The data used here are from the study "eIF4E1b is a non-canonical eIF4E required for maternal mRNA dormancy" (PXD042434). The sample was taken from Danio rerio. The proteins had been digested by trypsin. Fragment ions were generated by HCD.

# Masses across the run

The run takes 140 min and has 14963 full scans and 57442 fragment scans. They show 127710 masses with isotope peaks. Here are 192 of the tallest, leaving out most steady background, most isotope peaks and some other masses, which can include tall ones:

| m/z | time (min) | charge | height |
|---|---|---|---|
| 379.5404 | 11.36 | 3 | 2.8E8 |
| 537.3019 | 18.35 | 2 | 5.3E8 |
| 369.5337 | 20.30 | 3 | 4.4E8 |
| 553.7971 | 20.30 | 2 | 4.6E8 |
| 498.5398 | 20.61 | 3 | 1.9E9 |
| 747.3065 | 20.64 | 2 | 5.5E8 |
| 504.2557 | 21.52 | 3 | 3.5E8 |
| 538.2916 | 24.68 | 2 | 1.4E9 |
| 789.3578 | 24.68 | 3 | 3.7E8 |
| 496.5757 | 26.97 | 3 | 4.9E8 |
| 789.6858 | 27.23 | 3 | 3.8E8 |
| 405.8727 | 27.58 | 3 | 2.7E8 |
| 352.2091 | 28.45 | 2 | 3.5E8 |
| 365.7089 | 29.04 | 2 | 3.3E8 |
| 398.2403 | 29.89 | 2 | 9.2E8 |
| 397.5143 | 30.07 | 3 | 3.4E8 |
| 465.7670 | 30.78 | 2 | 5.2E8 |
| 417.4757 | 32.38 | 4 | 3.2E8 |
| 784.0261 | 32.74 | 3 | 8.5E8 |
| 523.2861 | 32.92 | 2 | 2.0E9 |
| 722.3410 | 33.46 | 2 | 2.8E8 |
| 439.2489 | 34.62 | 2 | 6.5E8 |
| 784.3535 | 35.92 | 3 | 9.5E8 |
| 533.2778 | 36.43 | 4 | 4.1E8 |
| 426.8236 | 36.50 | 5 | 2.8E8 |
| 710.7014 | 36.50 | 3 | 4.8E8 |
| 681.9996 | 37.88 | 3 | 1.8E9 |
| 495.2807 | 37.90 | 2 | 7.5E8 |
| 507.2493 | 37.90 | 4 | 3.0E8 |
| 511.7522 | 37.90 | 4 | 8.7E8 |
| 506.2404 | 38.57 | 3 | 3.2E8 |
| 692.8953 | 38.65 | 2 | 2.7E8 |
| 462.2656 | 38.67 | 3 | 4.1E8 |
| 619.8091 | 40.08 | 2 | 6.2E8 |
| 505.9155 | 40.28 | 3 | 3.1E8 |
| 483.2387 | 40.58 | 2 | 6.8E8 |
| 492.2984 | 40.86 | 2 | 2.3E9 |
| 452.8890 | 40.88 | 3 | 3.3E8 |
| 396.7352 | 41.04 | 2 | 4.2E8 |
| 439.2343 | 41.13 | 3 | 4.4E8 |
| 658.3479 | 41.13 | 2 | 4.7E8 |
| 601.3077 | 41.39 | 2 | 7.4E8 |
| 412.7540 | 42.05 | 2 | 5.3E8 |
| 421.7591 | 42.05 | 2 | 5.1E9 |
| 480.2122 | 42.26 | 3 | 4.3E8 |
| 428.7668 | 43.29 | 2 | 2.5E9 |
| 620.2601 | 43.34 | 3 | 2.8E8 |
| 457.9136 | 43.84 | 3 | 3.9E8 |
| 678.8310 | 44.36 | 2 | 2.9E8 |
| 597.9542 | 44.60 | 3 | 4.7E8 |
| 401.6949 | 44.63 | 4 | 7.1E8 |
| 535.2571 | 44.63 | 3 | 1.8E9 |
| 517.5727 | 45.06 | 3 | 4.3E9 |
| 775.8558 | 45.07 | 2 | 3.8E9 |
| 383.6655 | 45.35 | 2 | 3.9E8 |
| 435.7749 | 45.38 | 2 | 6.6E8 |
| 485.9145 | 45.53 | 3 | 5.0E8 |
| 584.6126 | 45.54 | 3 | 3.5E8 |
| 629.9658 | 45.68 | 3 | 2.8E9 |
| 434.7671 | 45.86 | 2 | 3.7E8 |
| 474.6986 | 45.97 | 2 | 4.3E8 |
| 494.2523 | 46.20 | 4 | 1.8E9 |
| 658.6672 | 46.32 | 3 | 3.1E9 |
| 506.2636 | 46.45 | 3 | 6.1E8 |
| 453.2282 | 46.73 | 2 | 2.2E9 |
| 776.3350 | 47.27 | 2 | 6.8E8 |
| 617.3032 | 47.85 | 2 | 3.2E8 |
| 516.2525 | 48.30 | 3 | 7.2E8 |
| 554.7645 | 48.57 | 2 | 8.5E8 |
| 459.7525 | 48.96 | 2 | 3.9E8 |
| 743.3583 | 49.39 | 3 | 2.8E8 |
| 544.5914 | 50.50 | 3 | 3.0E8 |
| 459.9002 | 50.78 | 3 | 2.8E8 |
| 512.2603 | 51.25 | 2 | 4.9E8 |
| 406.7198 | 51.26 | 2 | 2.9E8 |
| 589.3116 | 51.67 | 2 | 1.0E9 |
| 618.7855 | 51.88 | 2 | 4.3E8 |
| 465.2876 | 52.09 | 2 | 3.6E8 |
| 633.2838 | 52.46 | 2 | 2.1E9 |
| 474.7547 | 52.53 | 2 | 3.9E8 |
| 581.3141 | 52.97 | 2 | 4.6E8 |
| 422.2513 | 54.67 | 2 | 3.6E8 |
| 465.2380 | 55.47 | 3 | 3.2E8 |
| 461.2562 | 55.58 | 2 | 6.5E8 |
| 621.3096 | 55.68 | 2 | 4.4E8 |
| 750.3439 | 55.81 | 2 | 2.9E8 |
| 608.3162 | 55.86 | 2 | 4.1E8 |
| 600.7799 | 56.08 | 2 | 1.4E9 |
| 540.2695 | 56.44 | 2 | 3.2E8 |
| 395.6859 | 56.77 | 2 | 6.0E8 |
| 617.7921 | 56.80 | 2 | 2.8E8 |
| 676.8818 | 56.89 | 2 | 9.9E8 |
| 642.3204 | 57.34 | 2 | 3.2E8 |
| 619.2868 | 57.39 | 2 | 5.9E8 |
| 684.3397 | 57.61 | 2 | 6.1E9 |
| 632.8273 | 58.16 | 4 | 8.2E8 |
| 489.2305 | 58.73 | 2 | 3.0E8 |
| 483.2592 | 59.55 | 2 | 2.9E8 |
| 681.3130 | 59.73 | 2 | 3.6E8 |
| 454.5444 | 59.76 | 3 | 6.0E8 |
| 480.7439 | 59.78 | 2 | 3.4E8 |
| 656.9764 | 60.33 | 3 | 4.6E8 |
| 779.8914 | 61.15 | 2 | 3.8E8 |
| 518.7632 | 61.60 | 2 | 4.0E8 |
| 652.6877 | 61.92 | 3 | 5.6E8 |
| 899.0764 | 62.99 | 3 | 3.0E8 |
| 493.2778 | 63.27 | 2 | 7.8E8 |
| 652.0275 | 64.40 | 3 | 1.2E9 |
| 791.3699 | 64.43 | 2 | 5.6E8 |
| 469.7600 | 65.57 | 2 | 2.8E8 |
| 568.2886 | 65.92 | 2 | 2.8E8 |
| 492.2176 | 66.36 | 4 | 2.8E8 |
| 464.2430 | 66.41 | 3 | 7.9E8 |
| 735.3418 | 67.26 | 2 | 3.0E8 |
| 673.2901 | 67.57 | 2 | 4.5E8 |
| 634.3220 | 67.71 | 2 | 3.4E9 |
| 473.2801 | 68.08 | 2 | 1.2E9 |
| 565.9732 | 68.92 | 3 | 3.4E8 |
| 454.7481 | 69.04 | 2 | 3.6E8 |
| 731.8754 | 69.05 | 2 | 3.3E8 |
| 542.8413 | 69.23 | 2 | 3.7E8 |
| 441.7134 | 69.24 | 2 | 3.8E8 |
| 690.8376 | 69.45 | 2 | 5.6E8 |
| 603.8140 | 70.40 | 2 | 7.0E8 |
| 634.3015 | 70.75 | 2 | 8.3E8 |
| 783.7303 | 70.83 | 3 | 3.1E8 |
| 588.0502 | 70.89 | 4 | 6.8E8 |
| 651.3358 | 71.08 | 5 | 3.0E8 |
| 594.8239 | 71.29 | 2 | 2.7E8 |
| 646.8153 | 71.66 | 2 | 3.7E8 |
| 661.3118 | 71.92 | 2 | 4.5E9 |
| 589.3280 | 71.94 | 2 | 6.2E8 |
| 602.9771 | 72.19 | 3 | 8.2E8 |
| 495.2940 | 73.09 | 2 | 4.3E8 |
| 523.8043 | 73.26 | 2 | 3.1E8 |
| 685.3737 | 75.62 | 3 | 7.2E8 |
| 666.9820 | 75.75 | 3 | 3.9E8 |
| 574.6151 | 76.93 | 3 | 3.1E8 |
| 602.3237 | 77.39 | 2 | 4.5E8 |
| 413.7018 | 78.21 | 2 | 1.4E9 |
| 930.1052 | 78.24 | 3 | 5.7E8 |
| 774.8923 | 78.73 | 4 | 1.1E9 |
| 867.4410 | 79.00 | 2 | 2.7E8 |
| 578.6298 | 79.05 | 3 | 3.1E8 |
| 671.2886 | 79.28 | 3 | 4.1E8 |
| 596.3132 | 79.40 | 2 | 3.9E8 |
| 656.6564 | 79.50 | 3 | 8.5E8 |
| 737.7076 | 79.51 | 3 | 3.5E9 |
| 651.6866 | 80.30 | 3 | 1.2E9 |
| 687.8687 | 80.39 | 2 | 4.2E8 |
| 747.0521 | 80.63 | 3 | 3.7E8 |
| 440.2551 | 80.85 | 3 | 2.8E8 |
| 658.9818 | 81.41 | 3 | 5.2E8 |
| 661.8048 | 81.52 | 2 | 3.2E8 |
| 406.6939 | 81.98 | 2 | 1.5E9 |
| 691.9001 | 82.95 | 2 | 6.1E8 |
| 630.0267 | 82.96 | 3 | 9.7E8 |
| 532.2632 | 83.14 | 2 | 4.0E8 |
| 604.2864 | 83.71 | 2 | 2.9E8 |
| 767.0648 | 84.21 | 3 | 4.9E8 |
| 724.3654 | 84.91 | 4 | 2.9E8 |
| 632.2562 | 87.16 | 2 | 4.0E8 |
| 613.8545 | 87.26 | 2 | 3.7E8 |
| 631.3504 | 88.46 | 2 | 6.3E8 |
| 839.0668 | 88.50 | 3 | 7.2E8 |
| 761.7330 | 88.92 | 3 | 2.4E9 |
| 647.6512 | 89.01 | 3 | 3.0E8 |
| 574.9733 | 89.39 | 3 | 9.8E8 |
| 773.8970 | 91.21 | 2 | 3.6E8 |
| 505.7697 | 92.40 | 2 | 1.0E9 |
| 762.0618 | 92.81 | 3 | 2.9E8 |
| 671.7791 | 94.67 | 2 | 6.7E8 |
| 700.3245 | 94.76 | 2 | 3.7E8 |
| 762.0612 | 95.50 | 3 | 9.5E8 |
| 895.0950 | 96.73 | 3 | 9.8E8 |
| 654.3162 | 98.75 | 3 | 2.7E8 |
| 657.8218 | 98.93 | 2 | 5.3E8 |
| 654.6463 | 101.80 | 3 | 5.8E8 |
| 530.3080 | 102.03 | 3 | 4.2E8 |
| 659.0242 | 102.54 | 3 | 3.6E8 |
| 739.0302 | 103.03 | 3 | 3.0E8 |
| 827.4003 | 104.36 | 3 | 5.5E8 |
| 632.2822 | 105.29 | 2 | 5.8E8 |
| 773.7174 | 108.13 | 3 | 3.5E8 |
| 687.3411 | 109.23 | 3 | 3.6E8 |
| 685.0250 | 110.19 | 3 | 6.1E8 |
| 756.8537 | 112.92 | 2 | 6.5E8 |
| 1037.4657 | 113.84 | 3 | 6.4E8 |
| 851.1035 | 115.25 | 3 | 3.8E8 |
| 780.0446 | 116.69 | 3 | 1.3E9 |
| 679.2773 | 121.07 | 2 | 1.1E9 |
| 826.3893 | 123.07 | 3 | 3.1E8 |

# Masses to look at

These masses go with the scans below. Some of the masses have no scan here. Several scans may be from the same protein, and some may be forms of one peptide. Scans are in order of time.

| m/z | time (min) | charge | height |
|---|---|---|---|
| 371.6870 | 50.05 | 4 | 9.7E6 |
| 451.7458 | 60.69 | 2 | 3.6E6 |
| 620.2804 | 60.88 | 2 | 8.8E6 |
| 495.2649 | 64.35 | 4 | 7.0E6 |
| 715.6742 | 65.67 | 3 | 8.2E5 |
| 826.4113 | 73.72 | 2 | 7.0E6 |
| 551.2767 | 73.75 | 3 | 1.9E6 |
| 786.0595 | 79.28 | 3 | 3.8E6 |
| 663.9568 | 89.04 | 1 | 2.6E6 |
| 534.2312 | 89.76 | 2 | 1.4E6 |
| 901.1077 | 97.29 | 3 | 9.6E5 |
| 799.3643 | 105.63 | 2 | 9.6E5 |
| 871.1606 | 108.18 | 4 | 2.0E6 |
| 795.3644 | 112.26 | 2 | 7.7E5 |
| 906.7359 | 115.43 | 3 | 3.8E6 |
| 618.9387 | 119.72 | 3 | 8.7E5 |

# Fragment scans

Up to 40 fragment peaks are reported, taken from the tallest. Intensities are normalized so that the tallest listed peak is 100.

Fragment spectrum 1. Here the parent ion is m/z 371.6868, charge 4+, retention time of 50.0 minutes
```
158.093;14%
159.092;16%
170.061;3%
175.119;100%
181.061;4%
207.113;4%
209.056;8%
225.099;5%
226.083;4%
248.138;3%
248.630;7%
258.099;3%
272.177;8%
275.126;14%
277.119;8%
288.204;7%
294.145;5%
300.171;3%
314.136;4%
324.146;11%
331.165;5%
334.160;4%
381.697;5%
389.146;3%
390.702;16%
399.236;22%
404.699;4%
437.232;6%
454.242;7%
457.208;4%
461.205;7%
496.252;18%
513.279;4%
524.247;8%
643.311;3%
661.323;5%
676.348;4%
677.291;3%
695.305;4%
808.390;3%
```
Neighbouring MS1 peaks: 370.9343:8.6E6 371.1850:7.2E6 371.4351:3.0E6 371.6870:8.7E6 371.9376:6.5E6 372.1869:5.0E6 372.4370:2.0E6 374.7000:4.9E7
Explained peaks: {"y1+": 175.119, "y2+": 288.204, "y3+": 399.236, "y4+": 513.279, "y5+": 676.348, "b2+": 300.171, "b3+": 437.232, "b5+": 661.323, "b5++": 331.165, "b6+": 808.390, "b6++": 404.699, "y1-NH3+": 158.093, "y4-NH3+": 496.252, "y4-H2O++": 248.138, "y4-NH3++": 248.630, "b5-H2O+": 643.311, "a2+": 272.177, "HS internal": 225.099, "NE[Dehydrated] internal": 226.083, "HH internal": 275.126, "WH internal": 324.146, "YNE[Dehydrated] internal": 389.146, "WHH internal": 461.205, "imm(W)": 159.092}
Assignment: IWHHSFYNE[Dehydrated]LR
Probability correct: 90%

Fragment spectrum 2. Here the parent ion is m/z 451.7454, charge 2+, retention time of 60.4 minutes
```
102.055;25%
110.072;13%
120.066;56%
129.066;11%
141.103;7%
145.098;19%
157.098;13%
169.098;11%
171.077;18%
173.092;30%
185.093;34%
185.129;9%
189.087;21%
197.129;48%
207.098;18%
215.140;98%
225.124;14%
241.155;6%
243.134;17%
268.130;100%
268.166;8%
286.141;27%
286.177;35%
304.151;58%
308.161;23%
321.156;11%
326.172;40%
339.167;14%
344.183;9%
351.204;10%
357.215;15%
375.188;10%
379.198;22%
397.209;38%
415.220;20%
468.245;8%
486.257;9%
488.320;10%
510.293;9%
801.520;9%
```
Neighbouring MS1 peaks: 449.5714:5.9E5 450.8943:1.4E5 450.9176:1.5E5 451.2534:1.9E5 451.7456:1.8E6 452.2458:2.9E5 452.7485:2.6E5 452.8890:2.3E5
Explained peaks: {"y1+": 120.066, "y2+": 207.098, "y3+": 304.151, "y4+": 375.188, "b2+": 243.134, "b3+": 344.183, "b4+": 415.220, "y2-H2O+": 189.087, "y3-H2O+": 286.141, "b2-H2O+": 225.124, "b3-H2O+": 326.172, "b4-H2O+": 397.209, "b5-H2O+": 510.293, "a1+": 102.055, "a2+": 215.140, "AP-CO internal": 141.103, "TA-CO internal": 145.098, "PS-CO internal": 157.098, "AP internal": 169.098, "TA internal": 173.092, "PS internal": 185.093, "AL internal": 185.129, "ITA-H2O internal": 268.166, "ITA internal": 286.177, "TALA internal": 357.215}
Assignment: EITALAPST
Probability correct: 99%

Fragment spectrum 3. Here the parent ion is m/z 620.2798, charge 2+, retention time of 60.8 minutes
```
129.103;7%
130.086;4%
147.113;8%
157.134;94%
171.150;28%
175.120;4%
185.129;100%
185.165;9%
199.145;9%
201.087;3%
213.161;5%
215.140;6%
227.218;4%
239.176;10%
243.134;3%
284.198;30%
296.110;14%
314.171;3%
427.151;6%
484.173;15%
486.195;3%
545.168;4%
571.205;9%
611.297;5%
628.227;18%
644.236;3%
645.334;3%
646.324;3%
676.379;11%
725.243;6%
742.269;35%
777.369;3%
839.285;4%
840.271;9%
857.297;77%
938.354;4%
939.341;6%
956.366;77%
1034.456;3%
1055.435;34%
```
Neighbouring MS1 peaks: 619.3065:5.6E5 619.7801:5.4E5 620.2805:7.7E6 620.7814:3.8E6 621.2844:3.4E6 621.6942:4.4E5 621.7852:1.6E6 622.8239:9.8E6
Explained peaks: {"y1+": 147.113, "y2+": 296.110, "y3+": 427.151, "y4+": 484.173, "y5+": 571.205, "y6+": 628.227, "y7+": 742.269, "y8+": 857.297, "y9+": 956.366, "y10+": 1055.435, "b2+": 185.129, "b3+": 284.198, "y1-H2O+": 129.103, "y1-NH3+": 130.086, "y7-NH3+": 725.243, "y8-H2O+": 839.285, "y8-NH3+": 840.271, "y9-H2O+": 938.354, "y9-NH3+": 939.341, "a2+": 157.134, "VV-CO internal": 171.150, "LV-CO internal": 185.165, "VV internal": 199.145, "LV internal": 213.161, "VVD internal": 314.171}
Assignment: ALVVDNGSGMC[+45.9877]K
Probability correct: 90%

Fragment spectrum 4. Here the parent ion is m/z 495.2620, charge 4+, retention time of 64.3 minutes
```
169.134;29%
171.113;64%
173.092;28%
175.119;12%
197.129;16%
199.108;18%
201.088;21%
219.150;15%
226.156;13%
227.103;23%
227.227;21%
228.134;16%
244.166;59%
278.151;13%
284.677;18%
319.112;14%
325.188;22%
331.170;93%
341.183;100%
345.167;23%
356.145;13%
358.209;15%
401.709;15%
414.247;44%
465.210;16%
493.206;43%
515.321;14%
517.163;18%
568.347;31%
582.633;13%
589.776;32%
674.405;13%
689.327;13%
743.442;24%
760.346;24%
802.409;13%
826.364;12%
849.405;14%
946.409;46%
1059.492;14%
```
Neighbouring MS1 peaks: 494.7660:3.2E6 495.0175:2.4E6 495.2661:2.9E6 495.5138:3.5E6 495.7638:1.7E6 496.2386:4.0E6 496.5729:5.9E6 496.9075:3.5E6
Explained peaks: {"y2+": 244.166, "y3+": 358.209, "y5+": 568.347, "y5++": 284.677, "b2+": 171.113, "y2-H2O+": 226.156, "y3-NH3+": 341.183, "PLN internal": 325.188}
Assignment: VAPEEHPTLLTEAPLNPK, carrying a sodium ion in place of a proton (+21.982 Da) at an undetermined site
Probability correct: 40%

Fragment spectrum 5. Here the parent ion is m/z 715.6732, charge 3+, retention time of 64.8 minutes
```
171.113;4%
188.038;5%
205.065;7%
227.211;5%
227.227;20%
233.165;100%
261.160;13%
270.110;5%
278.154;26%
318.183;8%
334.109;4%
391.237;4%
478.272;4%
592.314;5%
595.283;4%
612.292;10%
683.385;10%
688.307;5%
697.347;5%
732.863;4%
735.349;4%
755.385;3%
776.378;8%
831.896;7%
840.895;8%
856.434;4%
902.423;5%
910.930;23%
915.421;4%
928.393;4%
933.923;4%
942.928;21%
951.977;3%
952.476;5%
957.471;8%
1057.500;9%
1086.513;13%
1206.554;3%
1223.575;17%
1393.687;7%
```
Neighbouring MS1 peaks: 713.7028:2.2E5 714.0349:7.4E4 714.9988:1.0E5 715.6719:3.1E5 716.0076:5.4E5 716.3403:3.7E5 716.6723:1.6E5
Explained peaks: {"y2+": 278.154, "y3+": 391.237, "y4+": 478.272, "y5+": 592.314, "y6+": 755.385, "y7+": 856.434, "y8+": 957.471, "y9+": 1086.513, "y10+": 1223.575, "y10++": 612.292, "y12+": 1393.687, "y12++": 697.347, "y13++": 732.863, "y14++": 776.378, "y15++": 840.895, "y17++": 942.928, "b2+": 261.160, "b3+": 318.183, "y10-NH3+": 1206.554, "y15-H2O++": 831.896, "y17-CH4SO++": 910.930, "y17-H2O++": 933.923, "a2+": 233.165, "IG internal": 171.113, "GM[Oxidation] internal": 205.065, "GM[Oxidation]E internal": 334.109}
Assignment: FIGM[Oxidation]ESAGIHETTYNSIMK
Probability correct: 99%

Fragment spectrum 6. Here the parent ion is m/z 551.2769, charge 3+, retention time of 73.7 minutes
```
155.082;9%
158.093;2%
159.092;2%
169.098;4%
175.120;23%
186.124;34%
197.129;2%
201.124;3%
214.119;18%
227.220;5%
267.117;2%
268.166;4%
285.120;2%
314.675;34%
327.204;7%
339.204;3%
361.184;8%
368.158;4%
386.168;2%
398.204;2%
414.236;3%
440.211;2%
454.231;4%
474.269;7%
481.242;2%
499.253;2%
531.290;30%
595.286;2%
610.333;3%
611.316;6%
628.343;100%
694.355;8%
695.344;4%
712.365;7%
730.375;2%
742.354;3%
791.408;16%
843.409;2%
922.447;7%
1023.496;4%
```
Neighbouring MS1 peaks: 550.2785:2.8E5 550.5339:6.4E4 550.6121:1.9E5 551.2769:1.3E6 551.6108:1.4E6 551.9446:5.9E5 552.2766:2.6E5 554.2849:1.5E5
Explained peaks: {"y1+": 175.120, "y3+": 361.184, "y4+": 474.269, "y5+": 531.290, "y6+": 628.343, "y6++": 314.675, "y7+": 791.408, "y8+": 922.447, "y9+": 1023.496, "b2+": 214.119, "b3+": 327.204, "b4+": 414.236, "b8+": 730.375, "y1-NH3+": 158.093, "y6-H2O+": 610.333, "b5-NH3+": 454.231, "b7-H2O+": 611.316, "b8-H2O+": 712.365, "b9-H2O+": 843.409, "a2+": 186.124, "PG internal": 155.082, "LS internal": 201.124, "PGI internal": 268.166, "PGIA internal": 339.204}
Assignment: NVLSGGTTMYPGIADR
Probability correct: 99%

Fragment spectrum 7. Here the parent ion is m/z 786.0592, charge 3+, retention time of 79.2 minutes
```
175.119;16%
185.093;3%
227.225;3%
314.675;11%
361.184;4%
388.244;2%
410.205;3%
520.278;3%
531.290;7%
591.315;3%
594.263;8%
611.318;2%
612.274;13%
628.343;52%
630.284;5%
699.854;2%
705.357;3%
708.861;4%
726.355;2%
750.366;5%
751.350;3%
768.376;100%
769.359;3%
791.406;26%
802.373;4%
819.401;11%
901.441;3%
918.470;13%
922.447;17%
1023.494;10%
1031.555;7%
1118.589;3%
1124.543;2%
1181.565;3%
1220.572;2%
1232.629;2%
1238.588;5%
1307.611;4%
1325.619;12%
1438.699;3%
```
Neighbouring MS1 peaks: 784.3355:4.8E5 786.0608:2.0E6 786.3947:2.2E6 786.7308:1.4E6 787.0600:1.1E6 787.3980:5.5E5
Against scan 6, this peptide measures about 704.35 Da heavier. Recurring here: that scan's y1+, y3+, y5+, y6+, y6++, y7+, y8+ and y9+. Shifted by that mass: that scan's b2+ to 918.470 (b8+ here), b3+ to 1031.555 (b9+ here), b4+ to 1118.589 (b10+ here).
Explained peaks: {"y1+": 175.119, "y3+": 361.184, "y5+": 531.290, "y6+": 628.343, "y6++": 314.675, "y7+": 791.406, "y8+": 922.447, "y9+": 1023.494, "y10+": 1124.543, "y11+": 1181.565, "y12+": 1238.588, "y13+": 1325.619, "y14+": 1438.699, "b4+": 520.278, "b5+": 591.315, "b6+": 705.357, "b7+": 819.401, "b7++": 410.205, "b8+": 918.470, "b9+": 1031.555, "b10+": 1118.589, "b12+": 1232.629, "y6-NH3+": 611.318, "y12-H2O+": 1220.572, "y13-H2O+": 1307.611, "b7-NH3+": 802.373, "b8-NH3+": 901.441, "b14-H2O++": 708.861}
Assignment: KDLYANNVLSGGTTMYPGIADR
Probability correct: 99%

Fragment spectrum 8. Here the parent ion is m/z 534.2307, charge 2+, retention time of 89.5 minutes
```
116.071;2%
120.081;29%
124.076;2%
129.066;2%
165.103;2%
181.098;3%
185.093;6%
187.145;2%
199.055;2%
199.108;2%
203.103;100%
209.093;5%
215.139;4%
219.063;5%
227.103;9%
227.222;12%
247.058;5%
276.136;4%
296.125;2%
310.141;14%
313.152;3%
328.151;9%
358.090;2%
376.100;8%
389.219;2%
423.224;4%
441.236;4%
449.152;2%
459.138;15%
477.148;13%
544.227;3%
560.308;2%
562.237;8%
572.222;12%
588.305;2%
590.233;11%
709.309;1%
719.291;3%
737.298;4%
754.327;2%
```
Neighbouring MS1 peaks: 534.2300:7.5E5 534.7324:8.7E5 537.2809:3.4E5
Explained peaks: {"y2+": 203.103, "b2+": 247.058, "b3+": 376.100, "b4+": 477.148, "b5+": 590.233, "b6+": 737.298, "y2-H2O+": 185.093, "y3-H2O+": 313.152, "b3-H2O+": 358.090, "b4-H2O+": 459.138, "b5-H2O+": 572.222, "b6-H2O+": 719.291, "a2+": 219.063, "a4+": 449.152, "a5+": 562.237, "a6+": 709.309, "TL-CO internal": 187.145, "PE-CO internal": 199.108, "PE-H2O internal": 209.093, "TL internal": 215.139, "PE internal": 227.103, "FQ internal": 276.136, "PET-H2O internal": 310.141, "PET internal": 328.151, "LFQ internal": 389.219, "PETL internal": 441.236, "PETLF internal": 588.305, "imm(F)": 120.081}
Assignment: C[+45.9877]PETLFQPS
Probability correct: 90%

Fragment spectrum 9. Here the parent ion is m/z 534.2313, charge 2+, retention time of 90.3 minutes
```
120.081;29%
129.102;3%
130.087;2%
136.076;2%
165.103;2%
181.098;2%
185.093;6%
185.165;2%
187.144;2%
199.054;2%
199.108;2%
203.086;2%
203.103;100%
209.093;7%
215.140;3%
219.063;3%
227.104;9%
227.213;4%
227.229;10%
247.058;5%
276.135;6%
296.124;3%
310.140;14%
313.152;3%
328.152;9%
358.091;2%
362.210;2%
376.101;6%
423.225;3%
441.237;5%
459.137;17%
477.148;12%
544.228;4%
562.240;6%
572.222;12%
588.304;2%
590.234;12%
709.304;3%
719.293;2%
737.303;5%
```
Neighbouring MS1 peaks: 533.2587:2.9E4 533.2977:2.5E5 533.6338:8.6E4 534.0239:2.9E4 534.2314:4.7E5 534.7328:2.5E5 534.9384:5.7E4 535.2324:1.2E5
Same precursor as scan 8. The peaks in common include that scan's b2+, b3+, b4+, b5+, b6+ and y2+.
Explained peaks: {"y2+": 203.103, "b2+": 247.058, "b3+": 376.101, "b4+": 477.148, "b5+": 590.234, "b6+": 737.303, "y2-H2O+": 185.093, "y3-H2O+": 313.152, "b3-H2O+": 358.091, "b4-H2O+": 459.137, "b5-H2O+": 572.222, "b6-H2O+": 719.293, "a2+": 219.063, "a5+": 562.240, "a6+": 709.304, "TL-CO internal": 187.144, "PE-CO internal": 199.108, "PE-H2O internal": 209.093, "TL internal": 215.140, "PE internal": 227.104, "FQ internal": 276.135, "PET-H2O internal": 310.140, "PET internal": 328.152, "TLF internal": 362.210, "PETL internal": 441.237, "PETLF internal": 588.304, "imm(F)": 120.081}
Assignment: C[+45.9877]PETLFQPS
Probability correct: 90%

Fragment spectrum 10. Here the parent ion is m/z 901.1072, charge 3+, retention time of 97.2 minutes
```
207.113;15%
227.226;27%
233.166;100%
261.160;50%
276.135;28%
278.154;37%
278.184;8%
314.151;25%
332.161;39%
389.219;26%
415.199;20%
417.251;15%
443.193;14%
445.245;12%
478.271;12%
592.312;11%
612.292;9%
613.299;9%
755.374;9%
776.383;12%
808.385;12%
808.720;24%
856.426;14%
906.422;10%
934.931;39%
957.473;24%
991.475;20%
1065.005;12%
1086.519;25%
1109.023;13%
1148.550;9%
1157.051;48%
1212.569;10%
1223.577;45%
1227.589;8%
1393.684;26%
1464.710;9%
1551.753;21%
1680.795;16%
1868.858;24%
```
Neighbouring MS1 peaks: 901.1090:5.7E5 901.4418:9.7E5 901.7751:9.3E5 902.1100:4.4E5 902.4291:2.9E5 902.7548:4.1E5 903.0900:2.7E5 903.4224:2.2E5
Relative to scan 5, the neutral mass is about 556.30 Da heavier. Shared peaks include scan 5's y6+, y7+, y8+, y9+, y10+, y10++, y12+ and y14++.
Explained peaks: {"y2+": 278.154, "y4+": 478.271, "y5+": 592.312, "y6+": 755.374, "y7+": 856.426, "y8+": 957.473, "y9+": 1086.519, "y10+": 1223.577, "y10++": 612.292, "y12+": 1393.684, "y13+": 1464.710, "y14+": 1551.753, "y14++": 776.383, "y15+": 1680.795, "y16++": 906.422, "y17+": 1868.858, "y17++": 934.931, "y18++": 991.475, "y19++": 1065.005, "y21++": 1157.051, "b2+": 261.160, "b3+": 389.219, "a2+": 233.166, "FQ internal": 276.135, "PSF-H2O internal": 314.151, "PSF internal": 332.161, "PSFI internal": 445.245}
Assignment: LFQPSFIGMESAGIHETTYNSIMK
Probability correct: 99%

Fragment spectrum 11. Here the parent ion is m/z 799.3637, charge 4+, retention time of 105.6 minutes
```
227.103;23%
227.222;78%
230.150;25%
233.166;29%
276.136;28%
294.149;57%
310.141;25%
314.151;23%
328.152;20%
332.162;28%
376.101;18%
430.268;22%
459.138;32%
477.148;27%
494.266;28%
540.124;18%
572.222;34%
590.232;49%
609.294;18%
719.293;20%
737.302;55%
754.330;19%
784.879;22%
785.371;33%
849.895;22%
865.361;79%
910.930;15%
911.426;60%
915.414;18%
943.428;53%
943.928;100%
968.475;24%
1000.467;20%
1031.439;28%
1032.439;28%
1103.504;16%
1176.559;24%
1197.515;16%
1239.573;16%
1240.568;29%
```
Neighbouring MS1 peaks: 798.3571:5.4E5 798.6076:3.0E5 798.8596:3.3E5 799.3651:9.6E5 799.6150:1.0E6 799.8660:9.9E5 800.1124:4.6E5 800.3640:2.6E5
Relative to scan 9, this peptide measures about 2126.98 Da heavier. Recurring here: scan 9's b3+, b4+, b5+ and b6+.
Explained peaks: {"y2+": 294.149, "y4+": 494.266, "y5+": 609.294, "y9+": 1103.504, "y17++": 943.428, "b3+": 376.101, "b4+": 477.148, "b5+": 590.232, "b6+": 737.302, "b7+": 865.361, "y2-CH4SO+": 230.150, "y4-CH4SO+": 430.268, "y10-CH4SO+": 1176.559, "y17-CH4SO++": 911.426, "b4-H2O+": 459.138, "b5-H2O+": 572.222, "b6-H2O+": 719.293, "b9-H2O+": 1031.439, "PE internal": 227.103, "FQ internal": 276.136, "PET-H2O internal": 310.141, "PSF-H2O internal": 314.151, "PET internal": 328.152, "PSF internal": 332.162, "y17++ isotope": 943.928, "b9-H2O+ isotope": 1032.439}
Assignment: C[+45.9877]PETLFQPSFIGMESAGIHETTYN[+0.9840]SIM[+15.9949]K
Probability correct: 90%

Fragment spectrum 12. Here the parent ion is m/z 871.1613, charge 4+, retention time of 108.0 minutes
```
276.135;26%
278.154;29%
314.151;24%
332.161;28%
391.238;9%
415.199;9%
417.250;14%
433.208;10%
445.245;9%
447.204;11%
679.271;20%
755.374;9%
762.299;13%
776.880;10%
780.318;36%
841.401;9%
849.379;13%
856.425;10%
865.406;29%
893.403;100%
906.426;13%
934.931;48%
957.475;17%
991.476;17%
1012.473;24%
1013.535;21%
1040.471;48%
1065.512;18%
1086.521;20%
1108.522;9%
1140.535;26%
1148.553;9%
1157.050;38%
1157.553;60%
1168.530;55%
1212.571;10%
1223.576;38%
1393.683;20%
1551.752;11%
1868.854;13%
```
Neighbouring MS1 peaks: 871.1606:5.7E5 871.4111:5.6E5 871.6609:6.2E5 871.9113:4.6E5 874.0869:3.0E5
Explained peaks: {"y2+": 278.154, "y3+": 391.238, "y6+": 755.374, "y7+": 856.425, "y8+": 957.475, "y9+": 1086.521, "y10+": 1223.576, "y12+": 1393.683, "y14+": 1551.752, "y16++": 906.426, "y17+": 1868.854, "y17++": 934.931, "y18++": 991.476, "y20++": 1108.522, "y21++": 1157.050, "b5+": 679.271, "b6+": 780.318, "b7+": 893.403, "b7++": 447.204, "b8+": 1040.471, "b9+": 1168.530, "y22-NH3++": 1212.571, "a7+": 865.406, "a8+": 1012.473, "a9+": 1140.535, "FQ internal": 276.135, "PSF-H2O internal": 314.151, "PSF internal": 332.161, "PSFI internal": 445.245, "y21++ isotope": 1157.553}
Assignment: FRC[+45.9877]PETLFQPSFIGMESAGIHETTYNSIMK picked at isotope +1
Probability correct: 90%

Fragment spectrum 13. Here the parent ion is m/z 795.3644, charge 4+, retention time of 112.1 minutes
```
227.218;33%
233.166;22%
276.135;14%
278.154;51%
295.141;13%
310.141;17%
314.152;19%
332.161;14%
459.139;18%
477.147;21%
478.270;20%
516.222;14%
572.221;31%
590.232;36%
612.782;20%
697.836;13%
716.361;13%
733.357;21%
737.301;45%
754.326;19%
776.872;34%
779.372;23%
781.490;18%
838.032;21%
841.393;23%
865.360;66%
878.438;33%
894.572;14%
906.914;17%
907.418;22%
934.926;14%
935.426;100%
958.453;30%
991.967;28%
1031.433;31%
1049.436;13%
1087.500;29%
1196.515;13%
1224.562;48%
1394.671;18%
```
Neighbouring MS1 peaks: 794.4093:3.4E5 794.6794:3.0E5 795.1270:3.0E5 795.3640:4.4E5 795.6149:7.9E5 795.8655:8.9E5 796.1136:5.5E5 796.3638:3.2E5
Against scan 11, this peptide measures about 16.00 Da lighter. Recurring here: scan 11's b4+, b5+, b6+ and b7+. Moved by the same mass, divided by the ion's charge: scan 11's y2+ to 278.154, y4+ to 478.270, y9+ to 1087.500, y17++ to 935.426.
Explained peaks: {"y2+": 278.154, "y4+": 478.270, "y8+": 958.453, "y9+": 1087.500, "y10+": 1224.562, "y10++": 612.782, "y12+": 1394.671, "y12++": 697.836, "y13++": 733.357, "y14++": 776.872, "y15++": 841.393, "y16++": 906.914, "y17++": 935.426, "y18++": 991.967, "b4+": 477.147, "b5+": 590.232, "b6+": 737.301, "b7+": 865.360, "b9+": 1049.436, "b10+": 1196.515, "b4-H2O+": 459.139, "b5-H2O+": 572.221, "b9-H2O+": 1031.433, "FQ internal": 276.135, "PSF-H2O internal": 314.152, "PSF internal": 332.161, "PETLFQ internal": 716.361, "y16++ isotope": 907.418}
Assignment: C[+45.9877]PETLFQPSFIGMESAGIHETTYN[+0.9840]SIMK
Probability correct: 85%

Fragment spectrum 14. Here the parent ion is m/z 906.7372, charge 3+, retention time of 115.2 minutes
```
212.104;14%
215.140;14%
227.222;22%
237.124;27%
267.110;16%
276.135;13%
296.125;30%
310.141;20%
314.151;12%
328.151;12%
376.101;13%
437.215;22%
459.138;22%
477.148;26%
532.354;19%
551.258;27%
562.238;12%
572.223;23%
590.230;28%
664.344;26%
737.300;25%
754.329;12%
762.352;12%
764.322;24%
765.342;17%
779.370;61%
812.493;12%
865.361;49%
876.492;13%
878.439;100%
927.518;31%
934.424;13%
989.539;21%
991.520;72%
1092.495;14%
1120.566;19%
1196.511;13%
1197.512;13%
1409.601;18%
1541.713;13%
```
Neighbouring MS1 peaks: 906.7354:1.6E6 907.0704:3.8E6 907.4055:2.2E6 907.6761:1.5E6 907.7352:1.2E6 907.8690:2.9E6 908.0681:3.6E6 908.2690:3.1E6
Relative to scan 9, this peptide measures about 1650.74 Da heavier. Recurring here: scan 9's b3+, b4+, b5+ and b6+.
Explained peaks: {"y2+": 296.125, "y6+": 764.322, "y8+": 934.424, "y10+": 1092.495, "y13+": 1409.601, "b3+": 376.101, "b4+": 477.148, "b5+": 590.230, "b6+": 737.300, "b7+": 865.361, "b10+": 1196.511, "b4-H2O+": 459.138, "b5-H2O+": 572.223, "a5+": 562.238, "PET-H2O internal": 310.141, "PET internal": 328.151, "GIHE internal": 437.215, "b10+ isotope": 1197.512}
Assignment: C[+45.9877]PETLFQPSFIGMESAGIHETTYN
Probability correct: 90%

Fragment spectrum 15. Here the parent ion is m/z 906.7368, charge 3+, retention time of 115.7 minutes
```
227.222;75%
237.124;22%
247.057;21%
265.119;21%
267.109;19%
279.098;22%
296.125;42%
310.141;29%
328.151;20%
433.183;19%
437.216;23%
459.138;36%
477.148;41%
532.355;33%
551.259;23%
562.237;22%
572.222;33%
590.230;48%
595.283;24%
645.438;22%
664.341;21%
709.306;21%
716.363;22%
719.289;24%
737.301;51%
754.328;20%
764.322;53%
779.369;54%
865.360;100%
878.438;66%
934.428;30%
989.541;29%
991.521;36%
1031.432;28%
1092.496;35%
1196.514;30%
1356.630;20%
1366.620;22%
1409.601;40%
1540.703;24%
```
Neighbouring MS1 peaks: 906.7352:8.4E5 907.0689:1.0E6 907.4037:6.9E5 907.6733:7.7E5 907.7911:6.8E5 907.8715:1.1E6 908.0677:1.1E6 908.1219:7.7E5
The same precursor as scan 14 and at about the same time. The peaks in common include scan 14's b6+, b7+, b10+, y2+, y6+, y8+, y10+ and y13+.
Explained peaks: {"y2+": 296.125, "y6+": 764.322, "y8+": 934.428, "y10+": 1092.496, "y13+": 1409.601, "b2+": 247.057, "b4+": 477.148, "b5+": 590.230, "b6+": 737.301, "b7+": 865.360, "b10+": 1196.514, "b12+": 1366.620, "y2-NH3+": 279.098, "b4-H2O+": 459.138, "b5-H2O+": 572.222, "b6-H2O+": 719.289, "b9-H2O+": 1031.432, "a5+": 562.237, "a6+": 709.306, "TY-CO internal": 237.124, "TY internal": 265.119, "HE internal": 267.109, "PET-H2O internal": 310.141, "PET internal": 328.151, "GIHE internal": 437.216, "PETLFQ internal": 716.363}
Assignment: C[+45.9877]PETLFQPSFIGMESAGIHETTYN
Probability correct: 90%

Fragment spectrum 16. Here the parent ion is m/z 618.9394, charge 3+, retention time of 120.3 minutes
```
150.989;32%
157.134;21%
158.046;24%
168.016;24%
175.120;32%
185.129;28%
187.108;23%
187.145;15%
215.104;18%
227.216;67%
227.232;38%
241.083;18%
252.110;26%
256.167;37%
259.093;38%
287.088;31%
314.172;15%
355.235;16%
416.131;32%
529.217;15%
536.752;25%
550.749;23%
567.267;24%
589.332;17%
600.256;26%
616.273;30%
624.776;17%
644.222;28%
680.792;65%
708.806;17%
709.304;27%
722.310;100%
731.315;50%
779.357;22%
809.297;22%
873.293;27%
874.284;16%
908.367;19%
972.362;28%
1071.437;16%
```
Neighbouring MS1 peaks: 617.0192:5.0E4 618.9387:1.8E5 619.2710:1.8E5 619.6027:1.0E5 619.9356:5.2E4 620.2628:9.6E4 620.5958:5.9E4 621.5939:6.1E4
Explained peaks: {"y6+": 644.222, "y8+": 873.293, "y9+": 972.362, "y10+": 1071.437, "b1+": 158.046, "b2+": 287.088, "b3+": 416.131, "b4+": 529.217, "b5+": 600.256, "y8-CH4SO+": 809.297, "y9-CH4SO+": 908.367, "a2+": 259.093, "IAA internal": 256.167, "EIA internal": 314.172, "AALV internal": 355.235}
Assignment: [+42.0106]-DEEIAALVVDNGSGM[+15.9949]C[+45.9877]K
Probability correct: 85%

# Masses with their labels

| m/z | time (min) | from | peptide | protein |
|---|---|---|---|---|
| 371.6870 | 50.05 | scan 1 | IWHHSFYNE[Dehydrated]LR | a variant or close relative of actba |
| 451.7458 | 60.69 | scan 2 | EITALAPST | a variant or close relative of actba |
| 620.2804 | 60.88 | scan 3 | ALVVDNGSGMC[+45.9877]K | actba (or a close relative) |
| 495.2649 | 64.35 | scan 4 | VAPEEHPTLLTEAPLNPK with a sodium ion in place of a proton (+21.982 Da) (unlocalised) (only a guess) | a variant or close relative of actba, if the peptide is right |
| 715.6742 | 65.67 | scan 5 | FIGM[Oxidation]ESAGIHETTYNSIMK | a variant or close relative of actba |
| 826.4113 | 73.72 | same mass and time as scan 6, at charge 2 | NVLSGGTTMYPGIADR | a variant or close relative of actba |
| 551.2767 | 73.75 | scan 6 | NVLSGGTTMYPGIADR | a variant or close relative of actba |
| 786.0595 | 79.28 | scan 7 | KDLYANNVLSGGTTMYPGIADR | a variant or close relative of actba |
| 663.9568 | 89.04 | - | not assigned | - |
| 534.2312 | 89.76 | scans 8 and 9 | C[+45.9877]PETLFQPS | a variant or close relative of actba |
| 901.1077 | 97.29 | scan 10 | LFQPSFIGMESAGIHETTYNSIMK | a variant or close relative of actba |
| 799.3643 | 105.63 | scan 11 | C[+45.9877]PETLFQPSFIGMESAGIHETTYN[+0.9840]SIM[+15.9949]K | a variant or close relative of actba |
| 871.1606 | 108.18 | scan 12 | FRC[+45.9877]PETLFQPSFIGMESAGIHETTYNSIMK picked at isotope +1 | a variant or close relative of actba |
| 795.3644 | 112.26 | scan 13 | C[+45.9877]PETLFQPSFIGMESAGIHETTYN[+0.9840]SIMK | a variant or close relative of actba |
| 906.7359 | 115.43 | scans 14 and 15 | C[+45.9877]PETLFQPSFIGMESAGIHETTYN | a variant or close relative of actba |
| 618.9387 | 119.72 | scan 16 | [+42.0106]-DEEIAALVVDNGSGM[+15.9949]C[+45.9877]K | actba |

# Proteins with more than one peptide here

- Scans 1, 2, 3, 5, 6, 7, 8, 9, 10, 11, 12, 13, 14, 15 and 16: 12 peptides of Actin, cytoplasmic 1 (actba, Q7ZVI7) or of its close relatives. Scan 4 may belong here too.